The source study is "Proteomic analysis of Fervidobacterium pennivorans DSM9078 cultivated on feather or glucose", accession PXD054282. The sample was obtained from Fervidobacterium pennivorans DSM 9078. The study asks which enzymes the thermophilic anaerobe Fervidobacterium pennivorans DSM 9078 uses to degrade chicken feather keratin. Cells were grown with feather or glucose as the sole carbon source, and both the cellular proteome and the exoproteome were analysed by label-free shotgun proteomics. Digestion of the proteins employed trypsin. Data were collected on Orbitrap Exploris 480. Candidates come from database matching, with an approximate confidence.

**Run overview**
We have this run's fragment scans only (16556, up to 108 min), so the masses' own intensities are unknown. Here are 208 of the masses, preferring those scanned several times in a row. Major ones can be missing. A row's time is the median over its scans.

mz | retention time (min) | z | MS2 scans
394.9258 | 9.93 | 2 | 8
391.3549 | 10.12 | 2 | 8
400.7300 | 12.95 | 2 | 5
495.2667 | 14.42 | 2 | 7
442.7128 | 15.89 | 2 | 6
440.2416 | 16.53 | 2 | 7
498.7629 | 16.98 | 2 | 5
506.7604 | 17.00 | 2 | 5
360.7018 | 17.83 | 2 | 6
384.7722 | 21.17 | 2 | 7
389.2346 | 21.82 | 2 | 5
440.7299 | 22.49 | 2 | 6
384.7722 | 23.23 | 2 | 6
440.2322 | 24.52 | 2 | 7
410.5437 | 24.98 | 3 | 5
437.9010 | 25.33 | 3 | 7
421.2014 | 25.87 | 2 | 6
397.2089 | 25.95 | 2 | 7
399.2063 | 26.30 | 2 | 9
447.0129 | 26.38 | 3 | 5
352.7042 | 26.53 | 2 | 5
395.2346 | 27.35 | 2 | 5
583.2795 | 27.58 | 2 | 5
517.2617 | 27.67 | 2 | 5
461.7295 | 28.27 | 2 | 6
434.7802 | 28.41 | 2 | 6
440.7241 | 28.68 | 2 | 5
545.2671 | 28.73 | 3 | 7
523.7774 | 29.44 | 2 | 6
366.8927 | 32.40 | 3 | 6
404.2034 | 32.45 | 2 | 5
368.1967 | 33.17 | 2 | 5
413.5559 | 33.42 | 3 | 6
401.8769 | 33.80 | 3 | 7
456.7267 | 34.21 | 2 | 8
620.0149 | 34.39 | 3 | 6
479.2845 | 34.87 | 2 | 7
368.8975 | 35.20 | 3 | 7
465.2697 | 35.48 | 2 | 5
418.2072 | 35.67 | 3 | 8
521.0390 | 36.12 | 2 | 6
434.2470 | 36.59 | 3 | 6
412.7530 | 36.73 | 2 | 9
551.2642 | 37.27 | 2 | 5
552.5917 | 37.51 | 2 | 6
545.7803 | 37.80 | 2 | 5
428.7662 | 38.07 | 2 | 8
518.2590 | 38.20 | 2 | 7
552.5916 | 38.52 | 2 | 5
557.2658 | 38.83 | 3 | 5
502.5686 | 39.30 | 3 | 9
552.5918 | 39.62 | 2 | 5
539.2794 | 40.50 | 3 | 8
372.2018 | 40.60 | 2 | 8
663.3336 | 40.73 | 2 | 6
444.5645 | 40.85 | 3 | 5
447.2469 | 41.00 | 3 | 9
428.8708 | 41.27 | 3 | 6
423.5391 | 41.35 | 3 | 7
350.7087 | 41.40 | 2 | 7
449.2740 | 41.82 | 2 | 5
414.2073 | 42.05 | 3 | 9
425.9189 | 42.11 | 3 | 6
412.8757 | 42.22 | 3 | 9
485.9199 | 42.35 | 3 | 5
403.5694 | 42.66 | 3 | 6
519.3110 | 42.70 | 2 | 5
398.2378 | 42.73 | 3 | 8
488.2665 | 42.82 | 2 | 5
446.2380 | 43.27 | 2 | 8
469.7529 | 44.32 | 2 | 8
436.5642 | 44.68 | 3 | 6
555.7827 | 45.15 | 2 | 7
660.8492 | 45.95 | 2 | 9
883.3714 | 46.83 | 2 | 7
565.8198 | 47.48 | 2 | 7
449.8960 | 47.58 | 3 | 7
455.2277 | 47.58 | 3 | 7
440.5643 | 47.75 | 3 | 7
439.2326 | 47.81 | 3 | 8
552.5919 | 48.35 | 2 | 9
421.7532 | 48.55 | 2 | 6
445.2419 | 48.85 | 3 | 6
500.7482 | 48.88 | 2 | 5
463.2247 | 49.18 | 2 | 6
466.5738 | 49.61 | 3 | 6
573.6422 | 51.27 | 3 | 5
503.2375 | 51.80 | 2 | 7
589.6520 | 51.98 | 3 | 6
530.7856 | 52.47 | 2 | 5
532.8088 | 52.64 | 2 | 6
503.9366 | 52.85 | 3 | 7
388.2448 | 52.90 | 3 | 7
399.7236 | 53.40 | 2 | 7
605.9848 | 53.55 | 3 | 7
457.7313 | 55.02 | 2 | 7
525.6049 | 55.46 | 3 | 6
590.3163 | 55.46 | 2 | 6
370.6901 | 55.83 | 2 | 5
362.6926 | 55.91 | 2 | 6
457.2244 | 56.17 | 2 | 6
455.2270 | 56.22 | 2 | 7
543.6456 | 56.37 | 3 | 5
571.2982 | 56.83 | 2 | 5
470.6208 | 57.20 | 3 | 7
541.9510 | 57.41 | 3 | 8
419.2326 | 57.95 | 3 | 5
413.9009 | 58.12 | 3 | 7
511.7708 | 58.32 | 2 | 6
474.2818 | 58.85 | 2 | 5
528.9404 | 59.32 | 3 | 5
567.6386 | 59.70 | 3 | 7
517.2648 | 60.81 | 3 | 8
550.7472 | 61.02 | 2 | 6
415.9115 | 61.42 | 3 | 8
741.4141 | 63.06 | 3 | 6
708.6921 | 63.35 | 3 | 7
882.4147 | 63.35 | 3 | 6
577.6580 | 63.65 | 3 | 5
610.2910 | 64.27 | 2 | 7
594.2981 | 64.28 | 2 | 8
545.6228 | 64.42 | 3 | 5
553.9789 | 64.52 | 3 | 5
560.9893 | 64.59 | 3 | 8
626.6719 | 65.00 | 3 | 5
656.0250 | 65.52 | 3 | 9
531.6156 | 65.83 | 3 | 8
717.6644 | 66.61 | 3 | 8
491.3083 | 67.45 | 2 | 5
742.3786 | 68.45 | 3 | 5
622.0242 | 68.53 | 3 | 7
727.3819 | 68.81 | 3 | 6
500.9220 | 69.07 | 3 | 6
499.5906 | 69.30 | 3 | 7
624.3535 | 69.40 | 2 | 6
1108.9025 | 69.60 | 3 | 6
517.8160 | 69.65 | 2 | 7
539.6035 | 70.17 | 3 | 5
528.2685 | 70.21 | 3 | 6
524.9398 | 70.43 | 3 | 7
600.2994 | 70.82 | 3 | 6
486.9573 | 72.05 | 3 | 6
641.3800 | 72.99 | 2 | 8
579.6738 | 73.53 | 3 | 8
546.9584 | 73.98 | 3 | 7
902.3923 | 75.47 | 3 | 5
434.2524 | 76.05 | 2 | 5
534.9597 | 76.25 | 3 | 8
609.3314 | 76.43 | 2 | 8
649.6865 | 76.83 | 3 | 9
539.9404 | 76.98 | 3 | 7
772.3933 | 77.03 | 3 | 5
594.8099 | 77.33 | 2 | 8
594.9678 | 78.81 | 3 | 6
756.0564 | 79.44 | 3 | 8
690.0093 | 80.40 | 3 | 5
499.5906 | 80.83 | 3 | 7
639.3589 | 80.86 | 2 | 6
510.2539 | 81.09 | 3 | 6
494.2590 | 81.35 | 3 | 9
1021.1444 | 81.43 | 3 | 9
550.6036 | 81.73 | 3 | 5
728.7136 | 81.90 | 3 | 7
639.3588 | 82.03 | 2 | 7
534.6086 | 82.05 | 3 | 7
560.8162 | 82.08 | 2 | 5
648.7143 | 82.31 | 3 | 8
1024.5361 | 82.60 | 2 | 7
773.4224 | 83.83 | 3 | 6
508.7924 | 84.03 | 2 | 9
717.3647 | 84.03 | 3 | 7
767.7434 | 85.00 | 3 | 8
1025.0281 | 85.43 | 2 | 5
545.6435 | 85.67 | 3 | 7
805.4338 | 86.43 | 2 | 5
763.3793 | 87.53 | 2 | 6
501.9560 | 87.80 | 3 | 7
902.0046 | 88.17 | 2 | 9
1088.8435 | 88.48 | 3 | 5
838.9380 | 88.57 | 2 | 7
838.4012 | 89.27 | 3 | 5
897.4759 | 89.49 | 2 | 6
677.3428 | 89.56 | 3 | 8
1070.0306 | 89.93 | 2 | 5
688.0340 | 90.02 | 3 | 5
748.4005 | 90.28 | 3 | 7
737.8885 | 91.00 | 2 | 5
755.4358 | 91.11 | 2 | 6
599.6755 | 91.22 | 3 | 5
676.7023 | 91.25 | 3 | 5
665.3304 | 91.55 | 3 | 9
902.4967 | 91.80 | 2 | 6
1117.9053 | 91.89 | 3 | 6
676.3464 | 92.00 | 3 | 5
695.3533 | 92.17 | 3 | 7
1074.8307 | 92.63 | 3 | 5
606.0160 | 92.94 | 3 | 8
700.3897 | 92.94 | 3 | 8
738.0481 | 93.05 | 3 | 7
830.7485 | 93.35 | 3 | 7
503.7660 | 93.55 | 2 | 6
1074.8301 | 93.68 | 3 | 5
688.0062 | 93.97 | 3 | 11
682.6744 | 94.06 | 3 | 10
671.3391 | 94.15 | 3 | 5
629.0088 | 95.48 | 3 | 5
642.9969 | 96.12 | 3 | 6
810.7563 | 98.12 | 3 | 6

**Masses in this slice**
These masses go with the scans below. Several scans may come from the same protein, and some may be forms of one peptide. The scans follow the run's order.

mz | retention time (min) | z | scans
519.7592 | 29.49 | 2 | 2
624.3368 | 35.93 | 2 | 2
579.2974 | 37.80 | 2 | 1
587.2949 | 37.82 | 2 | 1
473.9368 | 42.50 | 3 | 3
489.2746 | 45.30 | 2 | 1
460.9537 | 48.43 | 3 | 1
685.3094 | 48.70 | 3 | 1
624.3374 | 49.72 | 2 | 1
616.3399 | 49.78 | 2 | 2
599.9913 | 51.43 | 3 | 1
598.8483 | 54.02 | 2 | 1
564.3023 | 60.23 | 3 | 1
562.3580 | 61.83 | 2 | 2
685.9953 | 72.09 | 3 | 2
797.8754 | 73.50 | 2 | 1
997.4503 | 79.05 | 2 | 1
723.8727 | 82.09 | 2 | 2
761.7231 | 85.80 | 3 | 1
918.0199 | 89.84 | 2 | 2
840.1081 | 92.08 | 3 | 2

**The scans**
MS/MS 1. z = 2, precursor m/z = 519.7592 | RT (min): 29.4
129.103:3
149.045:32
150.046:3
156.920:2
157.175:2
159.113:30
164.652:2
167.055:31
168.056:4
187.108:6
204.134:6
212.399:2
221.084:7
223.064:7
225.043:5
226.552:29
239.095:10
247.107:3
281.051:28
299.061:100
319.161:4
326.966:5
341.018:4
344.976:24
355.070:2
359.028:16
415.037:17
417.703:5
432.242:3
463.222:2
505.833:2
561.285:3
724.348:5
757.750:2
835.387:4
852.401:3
Possible peptides: {"SVQYEIDGK": "99%"}
Protein: Glycoside hydrolase family 13 (Ferpe_1722, H9UE35)
Interpreted peaks:
204.134  y2
319.161  y3
432.242  y4
561.285  y5
724.348  y6
852.401  y7
187.108  b2
835.387  b7
129.103  y1-H2O
417.703  y7-H2O 2+
159.113  a2

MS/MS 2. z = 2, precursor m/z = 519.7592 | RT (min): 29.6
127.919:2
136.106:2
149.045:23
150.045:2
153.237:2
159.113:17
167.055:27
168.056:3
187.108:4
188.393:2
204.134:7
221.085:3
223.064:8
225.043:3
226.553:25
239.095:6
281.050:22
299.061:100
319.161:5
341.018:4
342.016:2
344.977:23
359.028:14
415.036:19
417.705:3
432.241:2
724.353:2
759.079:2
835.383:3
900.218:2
Same precursor as scan 1 and at about the same time. Recurring here: that scan's b2, b7, y2, y3, y4 and y6.
Possible peptides: {"SVQYEIDGK": "90%"}
Protein: Glycoside hydrolase family 13 (Ferpe_1722, H9UE35)
Interpreted peaks:
204.134  y2
319.161  y3
432.241  y4
724.353  y6
187.108  b2
835.383  b7
417.705  y7-H2O 2+
159.113  a2

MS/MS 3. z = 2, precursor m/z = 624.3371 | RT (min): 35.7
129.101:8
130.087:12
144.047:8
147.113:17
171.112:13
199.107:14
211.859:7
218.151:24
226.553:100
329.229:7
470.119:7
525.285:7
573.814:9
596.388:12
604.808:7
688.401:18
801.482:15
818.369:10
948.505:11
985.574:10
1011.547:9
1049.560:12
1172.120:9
Possible peptides: {"TPTM(ox)LSGNVIAK": "99%"}
Protein: Glycoside hydrolase family 13 (Ferpe_1722, H9UE35)
Interpreted peaks:
147.113  y1
218.151  y2
688.401  y7
801.482  y8
948.505  y9
1049.560  y10
525.285  y10 2+
573.814  y11 2+
199.107  b2
818.369  b8
129.101  y1-H2O
130.087  y1-NH3
171.112  a2

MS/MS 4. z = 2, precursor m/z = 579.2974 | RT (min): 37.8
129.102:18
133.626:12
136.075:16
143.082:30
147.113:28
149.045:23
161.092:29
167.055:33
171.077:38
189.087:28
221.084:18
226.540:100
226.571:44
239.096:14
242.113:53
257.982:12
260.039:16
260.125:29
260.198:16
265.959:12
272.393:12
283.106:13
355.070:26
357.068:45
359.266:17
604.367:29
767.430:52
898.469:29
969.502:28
Possible peptides: {"STAMYSGTVIK": "99%"}
Protein: Glycoside hydrolase family 13 (Ferpe_1722, H9UE35)
Interpreted peaks:
147.113  y1
260.198  y2
359.266  y3
604.367  y6
767.430  y7
898.469  y8
969.502  y9
189.087  b2
260.125  b3
129.102  y1-H2O
171.077  b2-H2O
242.113  b3-H2O
161.092  a2
136.075  immonium Y

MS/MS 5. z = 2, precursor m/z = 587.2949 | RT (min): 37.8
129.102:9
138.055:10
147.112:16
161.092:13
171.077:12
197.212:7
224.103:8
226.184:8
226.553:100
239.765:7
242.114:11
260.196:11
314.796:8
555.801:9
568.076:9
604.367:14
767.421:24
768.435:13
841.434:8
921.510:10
Against scan 4, this peptide measures about 15.99 Da heavier. Shared peaks include that scan's y1, y2, y6 and y7.
Possible peptides: {"STAM(ox)YSGTVIK": "90%"}
Protein: Glycoside hydrolase family 13 (Ferpe_1722, H9UE35)
Interpreted peaks:
147.112  y1
260.196  y2
604.367  y6
767.421  y7
129.102  y1-H2O
921.510  y9-CH4SO
171.077  b2-H2O
242.114  b3-H2O
161.092  a2

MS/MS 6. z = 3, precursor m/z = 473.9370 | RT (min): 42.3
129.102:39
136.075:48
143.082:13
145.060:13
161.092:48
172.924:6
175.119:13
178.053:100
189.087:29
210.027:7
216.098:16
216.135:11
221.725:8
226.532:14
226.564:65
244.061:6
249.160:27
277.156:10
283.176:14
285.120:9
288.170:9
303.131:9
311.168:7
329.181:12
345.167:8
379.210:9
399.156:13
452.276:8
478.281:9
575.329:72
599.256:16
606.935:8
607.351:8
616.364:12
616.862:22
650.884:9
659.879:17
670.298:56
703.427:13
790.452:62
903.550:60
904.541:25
Possible peptides: {"TSGGTILSKPVGFR": "99%"}
Protein: Glycoside hydrolase family 13 (Ferpe_1722, H9UE35)
Interpreted peaks:
175.119  y1
379.210  y3
478.281  y4
575.329  y5
288.170  y5 2+
703.427  y6
790.452  y7
903.550  y8
452.276  y8 2+
616.364  y12 2+
659.879  y13 2+
189.087  b2
303.131  b4
285.120  b4-H2O
161.092  a2
145.060  int(SG)
216.098  int(GGT)
216.135  int(SK)
329.181  int(GGTI)

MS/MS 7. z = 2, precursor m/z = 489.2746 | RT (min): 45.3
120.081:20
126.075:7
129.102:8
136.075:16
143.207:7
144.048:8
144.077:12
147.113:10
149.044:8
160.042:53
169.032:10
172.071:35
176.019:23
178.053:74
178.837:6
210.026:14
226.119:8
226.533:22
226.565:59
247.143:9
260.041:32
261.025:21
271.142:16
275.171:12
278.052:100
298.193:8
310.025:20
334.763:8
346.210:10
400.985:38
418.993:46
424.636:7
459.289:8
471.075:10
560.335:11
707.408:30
Possible peptides: {"NGVFTLAQK": "99%"}
Protein: Glycoside hydrolase family 13 (Ferpe_1722, H9UE35)
Interpreted peaks:
147.113  y1
275.171  y2
346.210  y3
459.289  y4
560.335  y5
707.408  y6
172.071  b2
271.142  b3
129.102  y1-H2O
144.077  a2
120.081  immonium F

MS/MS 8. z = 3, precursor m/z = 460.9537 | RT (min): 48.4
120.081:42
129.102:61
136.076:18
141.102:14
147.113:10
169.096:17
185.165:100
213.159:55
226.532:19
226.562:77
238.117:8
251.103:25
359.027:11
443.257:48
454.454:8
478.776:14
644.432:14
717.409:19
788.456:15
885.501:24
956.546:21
Possible peptides: {"LVIVAPAAEIKEK": "99%"}
Protein: Glycoside hydrolase family 13 (Ferpe_1722, H9UE35)
Interpreted peaks:
147.113  y1
717.409  y6
788.456  y7
885.501  y8
443.257  y8 2+
956.546  y9
478.776  y9 2+
213.159  b2
129.102  y1-H2O
185.165  a2
141.102  int(AP-CO)
169.096  int(AP)

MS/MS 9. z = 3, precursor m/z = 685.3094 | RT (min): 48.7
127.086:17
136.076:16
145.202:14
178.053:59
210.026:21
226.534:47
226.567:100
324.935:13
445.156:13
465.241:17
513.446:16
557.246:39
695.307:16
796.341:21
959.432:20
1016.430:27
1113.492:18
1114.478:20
Possible peptides: {"VWKEDPDAPGYTDDGFGGK": "90%"}
Protein: Glycoside hydrolase family 13 (Ferpe_1722, H9UE35)
Interpreted peaks:
465.241  y5
695.307  y7
796.341  y8
1016.430  y10
1113.492  y11
557.246  y11 2+
136.076  immonium Y

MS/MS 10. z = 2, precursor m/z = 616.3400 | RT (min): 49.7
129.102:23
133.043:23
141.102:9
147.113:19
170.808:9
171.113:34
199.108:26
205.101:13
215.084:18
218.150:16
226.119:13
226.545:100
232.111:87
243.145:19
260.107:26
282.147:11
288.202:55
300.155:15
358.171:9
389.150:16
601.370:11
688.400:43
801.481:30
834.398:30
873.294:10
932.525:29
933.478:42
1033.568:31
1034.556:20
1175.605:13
Relative to scan 3, the neutral mass is about 15.99 Da lighter. The peaks in common include scan 3's b2, y1, y2, y7 and y8. Moved by the same mass: that scan's y9 to 932.525, y10 to 1033.568.
Possible peptides: {"TPTMLSGNVIAK": "99%"}
Protein: Glycoside hydrolase family 13 (Ferpe_1722, H9UE35)
Interpreted peaks:
147.113  y1
218.150  y2
601.370  y6
688.400  y7
801.481  y8
932.525  y9
1033.568  y10
199.108  b2
300.155  b3
129.102  y1-H2O
282.147  b3-H2O
171.113  a2
358.171  int(SGNV)

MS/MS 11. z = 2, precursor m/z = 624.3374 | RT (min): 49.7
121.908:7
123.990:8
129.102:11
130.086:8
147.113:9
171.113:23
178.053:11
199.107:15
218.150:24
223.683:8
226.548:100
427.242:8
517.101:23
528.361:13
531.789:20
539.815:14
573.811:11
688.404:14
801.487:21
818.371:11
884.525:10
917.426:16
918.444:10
Same precursor as scan 3, but 14 min later. The peaks in common include scan 3's b2, b8, y1, y2, y7, y8 and y11 2+.
Possible peptides: {"TPTM(ox)LSGNVIAK": "99%"}
Protein: Glycoside hydrolase family 13 (Ferpe_1722, H9UE35)
Interpreted peaks:
147.113  y1
218.150  y2
688.404  y7
801.487  y8
573.811  y11 2+
199.107  b2
818.371  b8
917.426  b9
129.102  y1-H2O
130.086  y1-NH3
884.525  y9-CH4SO
171.113  a2

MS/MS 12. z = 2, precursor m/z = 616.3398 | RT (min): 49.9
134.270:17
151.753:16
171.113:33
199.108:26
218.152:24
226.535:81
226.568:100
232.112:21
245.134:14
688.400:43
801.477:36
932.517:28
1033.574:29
The same precursor as scan 10 and at about the same time. The peaks in common include that scan's b2, y2, y7, y8, y9 and y10.
Possible peptides: {"TPTMLSGNVIAK": "90%"}
Protein: Glycoside hydrolase family 13 (Ferpe_1722, H9UE35)
Interpreted peaks:
218.152  y2
688.400  y7
801.477  y8
932.517  y9
1033.574  y10
199.108  b2
171.113  a2
245.134  int(ML)

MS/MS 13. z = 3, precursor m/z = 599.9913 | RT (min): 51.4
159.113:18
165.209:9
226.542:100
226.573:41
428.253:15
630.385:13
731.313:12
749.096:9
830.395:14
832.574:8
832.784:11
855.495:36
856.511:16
Possible peptides: {"SVDGKDEVLPQEGIAIK": "90%"}
Protein: Glycoside hydrolase family 13 (Ferpe_1722, H9UE35)
Interpreted peaks:
630.385  y6
855.495  y8
428.253  y8 2+
830.395  b8
159.113  a2

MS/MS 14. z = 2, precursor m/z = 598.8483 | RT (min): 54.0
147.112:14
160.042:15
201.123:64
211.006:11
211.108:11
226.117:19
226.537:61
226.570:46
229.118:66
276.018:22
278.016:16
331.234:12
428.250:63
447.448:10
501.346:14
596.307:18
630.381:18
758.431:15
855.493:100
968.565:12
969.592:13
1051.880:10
Compared with scan 13, this peptide measures about 601.27 Da lighter. Recurring here: that scan's y6, y8 and y8 2+. Moved by the same mass: scan 13's b8 to 229.118 (b2 here).
Possible peptides: {"EVLPQEGIAIK": "99%"}
Protein: Glycoside hydrolase family 13 (Ferpe_1722, H9UE35)
Interpreted peaks:
147.112  y1
331.234  y3
630.381  y6
855.493  y8
428.250  y8 2+
229.118  b2
211.108  b2-H2O
201.123  a2
226.117  int(PQ)
596.307  int(PQEGIA)

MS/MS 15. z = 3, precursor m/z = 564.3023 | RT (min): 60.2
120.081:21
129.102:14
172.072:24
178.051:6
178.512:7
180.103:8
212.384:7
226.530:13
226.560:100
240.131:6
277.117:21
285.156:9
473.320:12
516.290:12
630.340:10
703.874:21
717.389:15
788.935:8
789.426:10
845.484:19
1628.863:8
Possible peptides: {"NGIFEVWKEDGKLR": "99%"}
Protein: Glycoside hydrolase family 13 (Ferpe_1722, H9UE35)
Interpreted peaks:
473.320  y4
717.389  y6
845.484  y7
516.290  y8 2+
630.340  y10 2+
703.874  y11 2+
788.935  y13 2+
172.072  b2
285.156  b3
277.117  int(FE)
120.081  immonium F

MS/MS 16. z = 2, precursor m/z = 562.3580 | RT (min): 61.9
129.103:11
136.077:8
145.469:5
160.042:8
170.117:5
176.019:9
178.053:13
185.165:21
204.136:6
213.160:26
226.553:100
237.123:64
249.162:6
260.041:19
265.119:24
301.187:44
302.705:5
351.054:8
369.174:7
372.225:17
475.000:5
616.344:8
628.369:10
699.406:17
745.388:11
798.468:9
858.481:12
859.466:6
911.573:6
Compared with scan 8, the neutral mass is about 257.14 Da lighter. Shared peaks include that scan's b2. Shifted by that mass: that scan's y8 to 628.369 (y6 here), y9 to 699.406 (y7 here).
Possible peptides: {"LVIVAPAAEIK": "90%"}
Protein: Glycoside hydrolase family 13 (Ferpe_1722, H9UE35)
Interpreted peaks:
628.369  y6
699.406  y7
798.468  y8
911.573  y9
213.160  b2
129.103  y1-H2O
185.165  a2

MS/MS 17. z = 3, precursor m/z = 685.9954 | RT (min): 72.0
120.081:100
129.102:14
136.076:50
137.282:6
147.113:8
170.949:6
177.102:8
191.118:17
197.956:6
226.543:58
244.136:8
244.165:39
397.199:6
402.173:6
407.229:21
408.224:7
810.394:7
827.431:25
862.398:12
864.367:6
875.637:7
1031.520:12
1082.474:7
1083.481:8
Possible peptides: {"FADKIGDDYGFGTYVYPK": "90%"}
Protein: Glycoside hydrolase family 13 (Ferpe_1722, H9UE35)
Interpreted peaks:
147.113  y1
244.165  y2
407.229  y3
827.431  y7
1031.520  y9
862.398  b8
1082.474  b10
129.102  y1-H2O
191.118  a2
120.081  immonium F
136.076  immonium Y
1083.481  b10 iso1

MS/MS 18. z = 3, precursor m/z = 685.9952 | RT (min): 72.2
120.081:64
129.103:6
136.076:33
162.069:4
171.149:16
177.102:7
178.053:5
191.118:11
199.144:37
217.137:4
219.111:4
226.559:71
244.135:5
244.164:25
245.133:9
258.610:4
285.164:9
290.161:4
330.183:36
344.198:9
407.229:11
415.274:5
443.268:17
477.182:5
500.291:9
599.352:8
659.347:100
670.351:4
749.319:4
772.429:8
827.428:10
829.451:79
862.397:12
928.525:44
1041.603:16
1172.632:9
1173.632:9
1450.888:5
The same precursor as scan 17 and at about the same time. Shared peaks include scan 17's b8, y2, y3 and y7.
Possible peptides: {"FADKIGDDYGFGTYVYPK": "90%"}
Protein: Glycoside hydrolase family 13 (Ferpe_1722, H9UE35)
Interpreted peaks:
244.164  y2
407.229  y3
827.428  y7
219.111  b2
862.397  b8
129.103  y1-H2O
191.118  a2
120.081  immonium F
136.076  immonium Y
Probably co-isolated: VVMLVGIPGTSAAR/2 at m/z 685.90, with b2 199.144, b3 330.183, b4 443.268, y7 659.347, y8 772.429, y9 829.451, y10 928.525, y11 1041.603

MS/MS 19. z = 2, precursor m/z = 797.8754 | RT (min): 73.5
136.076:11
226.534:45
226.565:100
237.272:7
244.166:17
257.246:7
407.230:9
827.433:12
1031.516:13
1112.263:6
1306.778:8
Against scan 18, this peptide measures about 461.23 Da lighter. Shared peaks include that scan's y2, y3 and y7.
Possible peptides: {"IGDDYGFGTYVYPK": "90%"}
Protein: Glycoside hydrolase family 13 (Ferpe_1722, H9UE35)
Interpreted peaks:
244.166  y2
407.230  y3
827.433  y7
1031.516  y9
136.076  immonium Y

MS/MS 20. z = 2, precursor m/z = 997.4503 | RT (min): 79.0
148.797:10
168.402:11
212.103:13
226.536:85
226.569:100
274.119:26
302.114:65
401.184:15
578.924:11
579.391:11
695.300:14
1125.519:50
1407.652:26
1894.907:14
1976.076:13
Possible peptides: {"DWVADPNAPAYVDDGFGGK": "90%"}
Protein: Glycoside hydrolase family 13 (Ferpe_1722, H9UE35)
Interpreted peaks:
695.300  y7
1125.519  y11
1407.652  y14
302.114  b2
401.184  b3
274.119  a2
212.103  int(PN)

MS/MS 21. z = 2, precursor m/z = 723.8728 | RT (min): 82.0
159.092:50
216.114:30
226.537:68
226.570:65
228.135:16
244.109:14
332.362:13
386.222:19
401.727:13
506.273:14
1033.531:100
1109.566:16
Possible peptides: {"VAGWPDDRIVFAT": "80%"}
Protein: Glycoside hydrolase family 13 (Ferpe_1722, H9UE35), if the peptide is right
Interpreted peaks:
1033.531  y9
228.135  b3
1109.566  b10
216.114  int(GW-CO)
244.109  int(GW)
159.092  immonium W

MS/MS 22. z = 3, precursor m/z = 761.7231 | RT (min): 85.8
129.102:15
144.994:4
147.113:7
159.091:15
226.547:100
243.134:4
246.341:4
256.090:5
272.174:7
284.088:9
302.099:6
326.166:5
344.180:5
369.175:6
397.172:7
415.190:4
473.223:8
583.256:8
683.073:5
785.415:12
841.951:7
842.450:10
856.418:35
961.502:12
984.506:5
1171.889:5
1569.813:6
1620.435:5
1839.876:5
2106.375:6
Possible peptides: {"EGDLWITELELKPGTYQYK": "90%"}
Protein: Glycoside hydrolase family 13 (Ferpe_1722, H9UE35)
Interpreted peaks:
147.113  y1
856.418  y7
984.506  y8
1569.813  y13
785.415  y13 2+
302.099  b3
415.190  b4
841.951  b15 2+
129.102  y1-H2O
284.088  b3-H2O
397.172  b4-H2O
583.256  b5-H2O
344.180  int(ITE)
473.223  int(TELE)
159.091  immonium W
842.450  b15 2+ iso1

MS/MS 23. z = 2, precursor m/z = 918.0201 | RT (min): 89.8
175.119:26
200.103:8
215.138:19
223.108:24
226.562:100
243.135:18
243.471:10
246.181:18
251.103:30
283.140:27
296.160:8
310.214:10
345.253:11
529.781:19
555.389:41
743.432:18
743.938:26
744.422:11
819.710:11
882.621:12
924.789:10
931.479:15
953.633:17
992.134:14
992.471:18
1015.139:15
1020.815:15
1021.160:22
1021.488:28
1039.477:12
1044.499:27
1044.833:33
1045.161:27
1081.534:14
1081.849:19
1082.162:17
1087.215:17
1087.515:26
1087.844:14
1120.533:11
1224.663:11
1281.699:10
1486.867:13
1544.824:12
Possible peptides: {"SYVPGQSYATLIPIVVK": "90%"}
Protein: Glycoside hydrolase family 13 (Ferpe_1722, H9UE35)
Interpreted peaks:
246.181  y2
345.253  y3
555.389  y5
953.633  y9
743.432  y14 2+
251.103  b2
223.108  a2
743.938  y14 2+ iso1

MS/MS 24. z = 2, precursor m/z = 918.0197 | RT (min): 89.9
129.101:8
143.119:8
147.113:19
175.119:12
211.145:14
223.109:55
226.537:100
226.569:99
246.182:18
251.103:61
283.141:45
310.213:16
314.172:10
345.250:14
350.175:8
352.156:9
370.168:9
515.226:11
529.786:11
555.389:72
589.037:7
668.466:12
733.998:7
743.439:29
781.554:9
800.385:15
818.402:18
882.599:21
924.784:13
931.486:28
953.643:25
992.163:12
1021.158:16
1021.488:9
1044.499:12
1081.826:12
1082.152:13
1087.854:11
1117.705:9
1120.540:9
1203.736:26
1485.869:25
Same precursor as scan 23 and at about the same time. Shared peaks include that scan's b2, y2, y3, y5, y9 and y14 2+.
Possible peptides: {"SYVPGQSYATLIPIVVK": "99%"}
Protein: Glycoside hydrolase family 13 (Ferpe_1722, H9UE35)
Interpreted peaks:
147.113  y1
246.182  y2
345.250  y3
555.389  y5
668.466  y6
781.554  y7
882.599  y8
953.643  y9
1203.736  y11
1485.869  y14
743.439  y14 2+
251.103  b2
350.175  b3
129.101  y1-H2O
223.109  a2
211.145  int(IP)
283.141  int(PGQ)
310.213  int(PIV)

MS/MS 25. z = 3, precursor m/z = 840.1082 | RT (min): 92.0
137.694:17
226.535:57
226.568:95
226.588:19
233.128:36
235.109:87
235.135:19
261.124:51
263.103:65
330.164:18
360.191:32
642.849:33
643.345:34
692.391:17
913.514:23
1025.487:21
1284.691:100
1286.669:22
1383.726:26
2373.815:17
Possible peptides: {"DFAPYVLDTIVPEGQKQEDILK": "60%"}
Protein: Glycoside hydrolase family 13 (Ferpe_1722, H9UE35), if the peptide is right
Interpreted peaks:
1284.691  y11
642.849  y11 2+
1383.726  y12
692.391  y12 2+
913.514  y16 2+
263.103  b2
235.109  a2
233.128  int(PY-CO)
261.124  int(PY)
643.345  y11 2+ iso1

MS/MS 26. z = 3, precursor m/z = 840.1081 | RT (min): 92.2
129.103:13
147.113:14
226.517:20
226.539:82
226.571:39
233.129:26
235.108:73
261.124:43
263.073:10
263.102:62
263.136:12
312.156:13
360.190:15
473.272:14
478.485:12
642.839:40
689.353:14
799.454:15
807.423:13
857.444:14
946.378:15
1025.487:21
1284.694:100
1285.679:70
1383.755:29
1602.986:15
Possible peptides: {"DFAPYVLDTIVPEGQKQEDILK": "60%"}
Protein: Glycoside hydrolase family 13 (Ferpe_1722, H9UE35), if the peptide is right
Interpreted peaks:
147.113  y1
1284.694  y11
642.839  y11 2+
1383.755  y12
799.454  y14 2+
263.102  b2
129.103  y1-H2O
235.108  a2
233.129  int(PY-CO)
261.124  int(PY)
689.353  int(PYVLDT)

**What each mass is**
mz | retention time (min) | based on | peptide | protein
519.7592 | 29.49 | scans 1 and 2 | SVQYEIDGK | Glycoside hydrolase family 13 (H9UE35)
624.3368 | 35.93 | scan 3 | TPTM(ox)LSGNVIAK | Glycoside hydrolase family 13 (H9UE35)
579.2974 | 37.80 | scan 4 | STAMYSGTVIK | Glycoside hydrolase family 13 (H9UE35)
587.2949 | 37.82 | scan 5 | STAM(ox)YSGTVIK | Glycoside hydrolase family 13 (H9UE35)
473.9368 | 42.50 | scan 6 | TSGGTILSKPVGFR | Glycoside hydrolase family 13 (H9UE35)
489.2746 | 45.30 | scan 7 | NGVFTLAQK | Glycoside hydrolase family 13 (H9UE35)
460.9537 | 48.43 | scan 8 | LVIVAPAAEIKEK | Glycoside hydrolase family 13 (H9UE35)
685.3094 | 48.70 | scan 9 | VWKEDPDAPGYTDDGFGGK | Glycoside hydrolase family 13 (H9UE35)
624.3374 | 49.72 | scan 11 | TPTM(ox)LSGNVIAK | Glycoside hydrolase family 13 (H9UE35)
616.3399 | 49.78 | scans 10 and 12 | TPTMLSGNVIAK | Glycoside hydrolase family 13 (H9UE35)
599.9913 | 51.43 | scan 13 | SVDGKDEVLPQEGIAIK | Glycoside hydrolase family 13 (H9UE35)
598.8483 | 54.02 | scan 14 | EVLPQEGIAIK | Glycoside hydrolase family 13 (H9UE35)
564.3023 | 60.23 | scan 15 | NGIFEVWKEDGKLR | Glycoside hydrolase family 13 (H9UE35)
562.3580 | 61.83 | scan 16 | LVIVAPAAEIK | Glycoside hydrolase family 13 (H9UE35)
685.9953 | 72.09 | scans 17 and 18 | FADKIGDDYGFGTYVYPK | Glycoside hydrolase family 13 (H9UE35)
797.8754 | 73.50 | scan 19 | IGDDYGFGTYVYPK | Glycoside hydrolase family 13 (H9UE35)
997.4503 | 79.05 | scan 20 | DWVADPNAPAYVDDGFGGK | Glycoside hydrolase family 13 (H9UE35)
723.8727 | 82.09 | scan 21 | VAGWPDDRIVFAT (uncertain) | Glycoside hydrolase family 13 (H9UE35), if the peptide is right
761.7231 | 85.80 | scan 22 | EGDLWITELELKPGTYQYK | Glycoside hydrolase family 13 (H9UE35)
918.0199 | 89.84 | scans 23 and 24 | SYVPGQSYATLIPIVVK | Glycoside hydrolase family 13 (H9UE35)
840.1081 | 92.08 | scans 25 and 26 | DFAPYVLDTIVPEGQKQEDILK (uncertain) | Glycoside hydrolase family 13 (H9UE35), if the peptide is right

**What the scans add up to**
- Scans 1, 2, 3, 4, 5, 6, 7, 8, 9, 10, 11, 12, 13, 14, 15, 16, 17, 18, 19, 20, 22, 23 and 24: 16 peptides of Glycoside hydrolase family 13 (Ferpe_1722, H9UE35). These scans cover residues 60-78, 86-113, 117-129, 205-237, 262-270, 277-287, 334-347, 411-457 and 647-663 of its 663 residues. Scans 21, 25 and 26 may belong here too.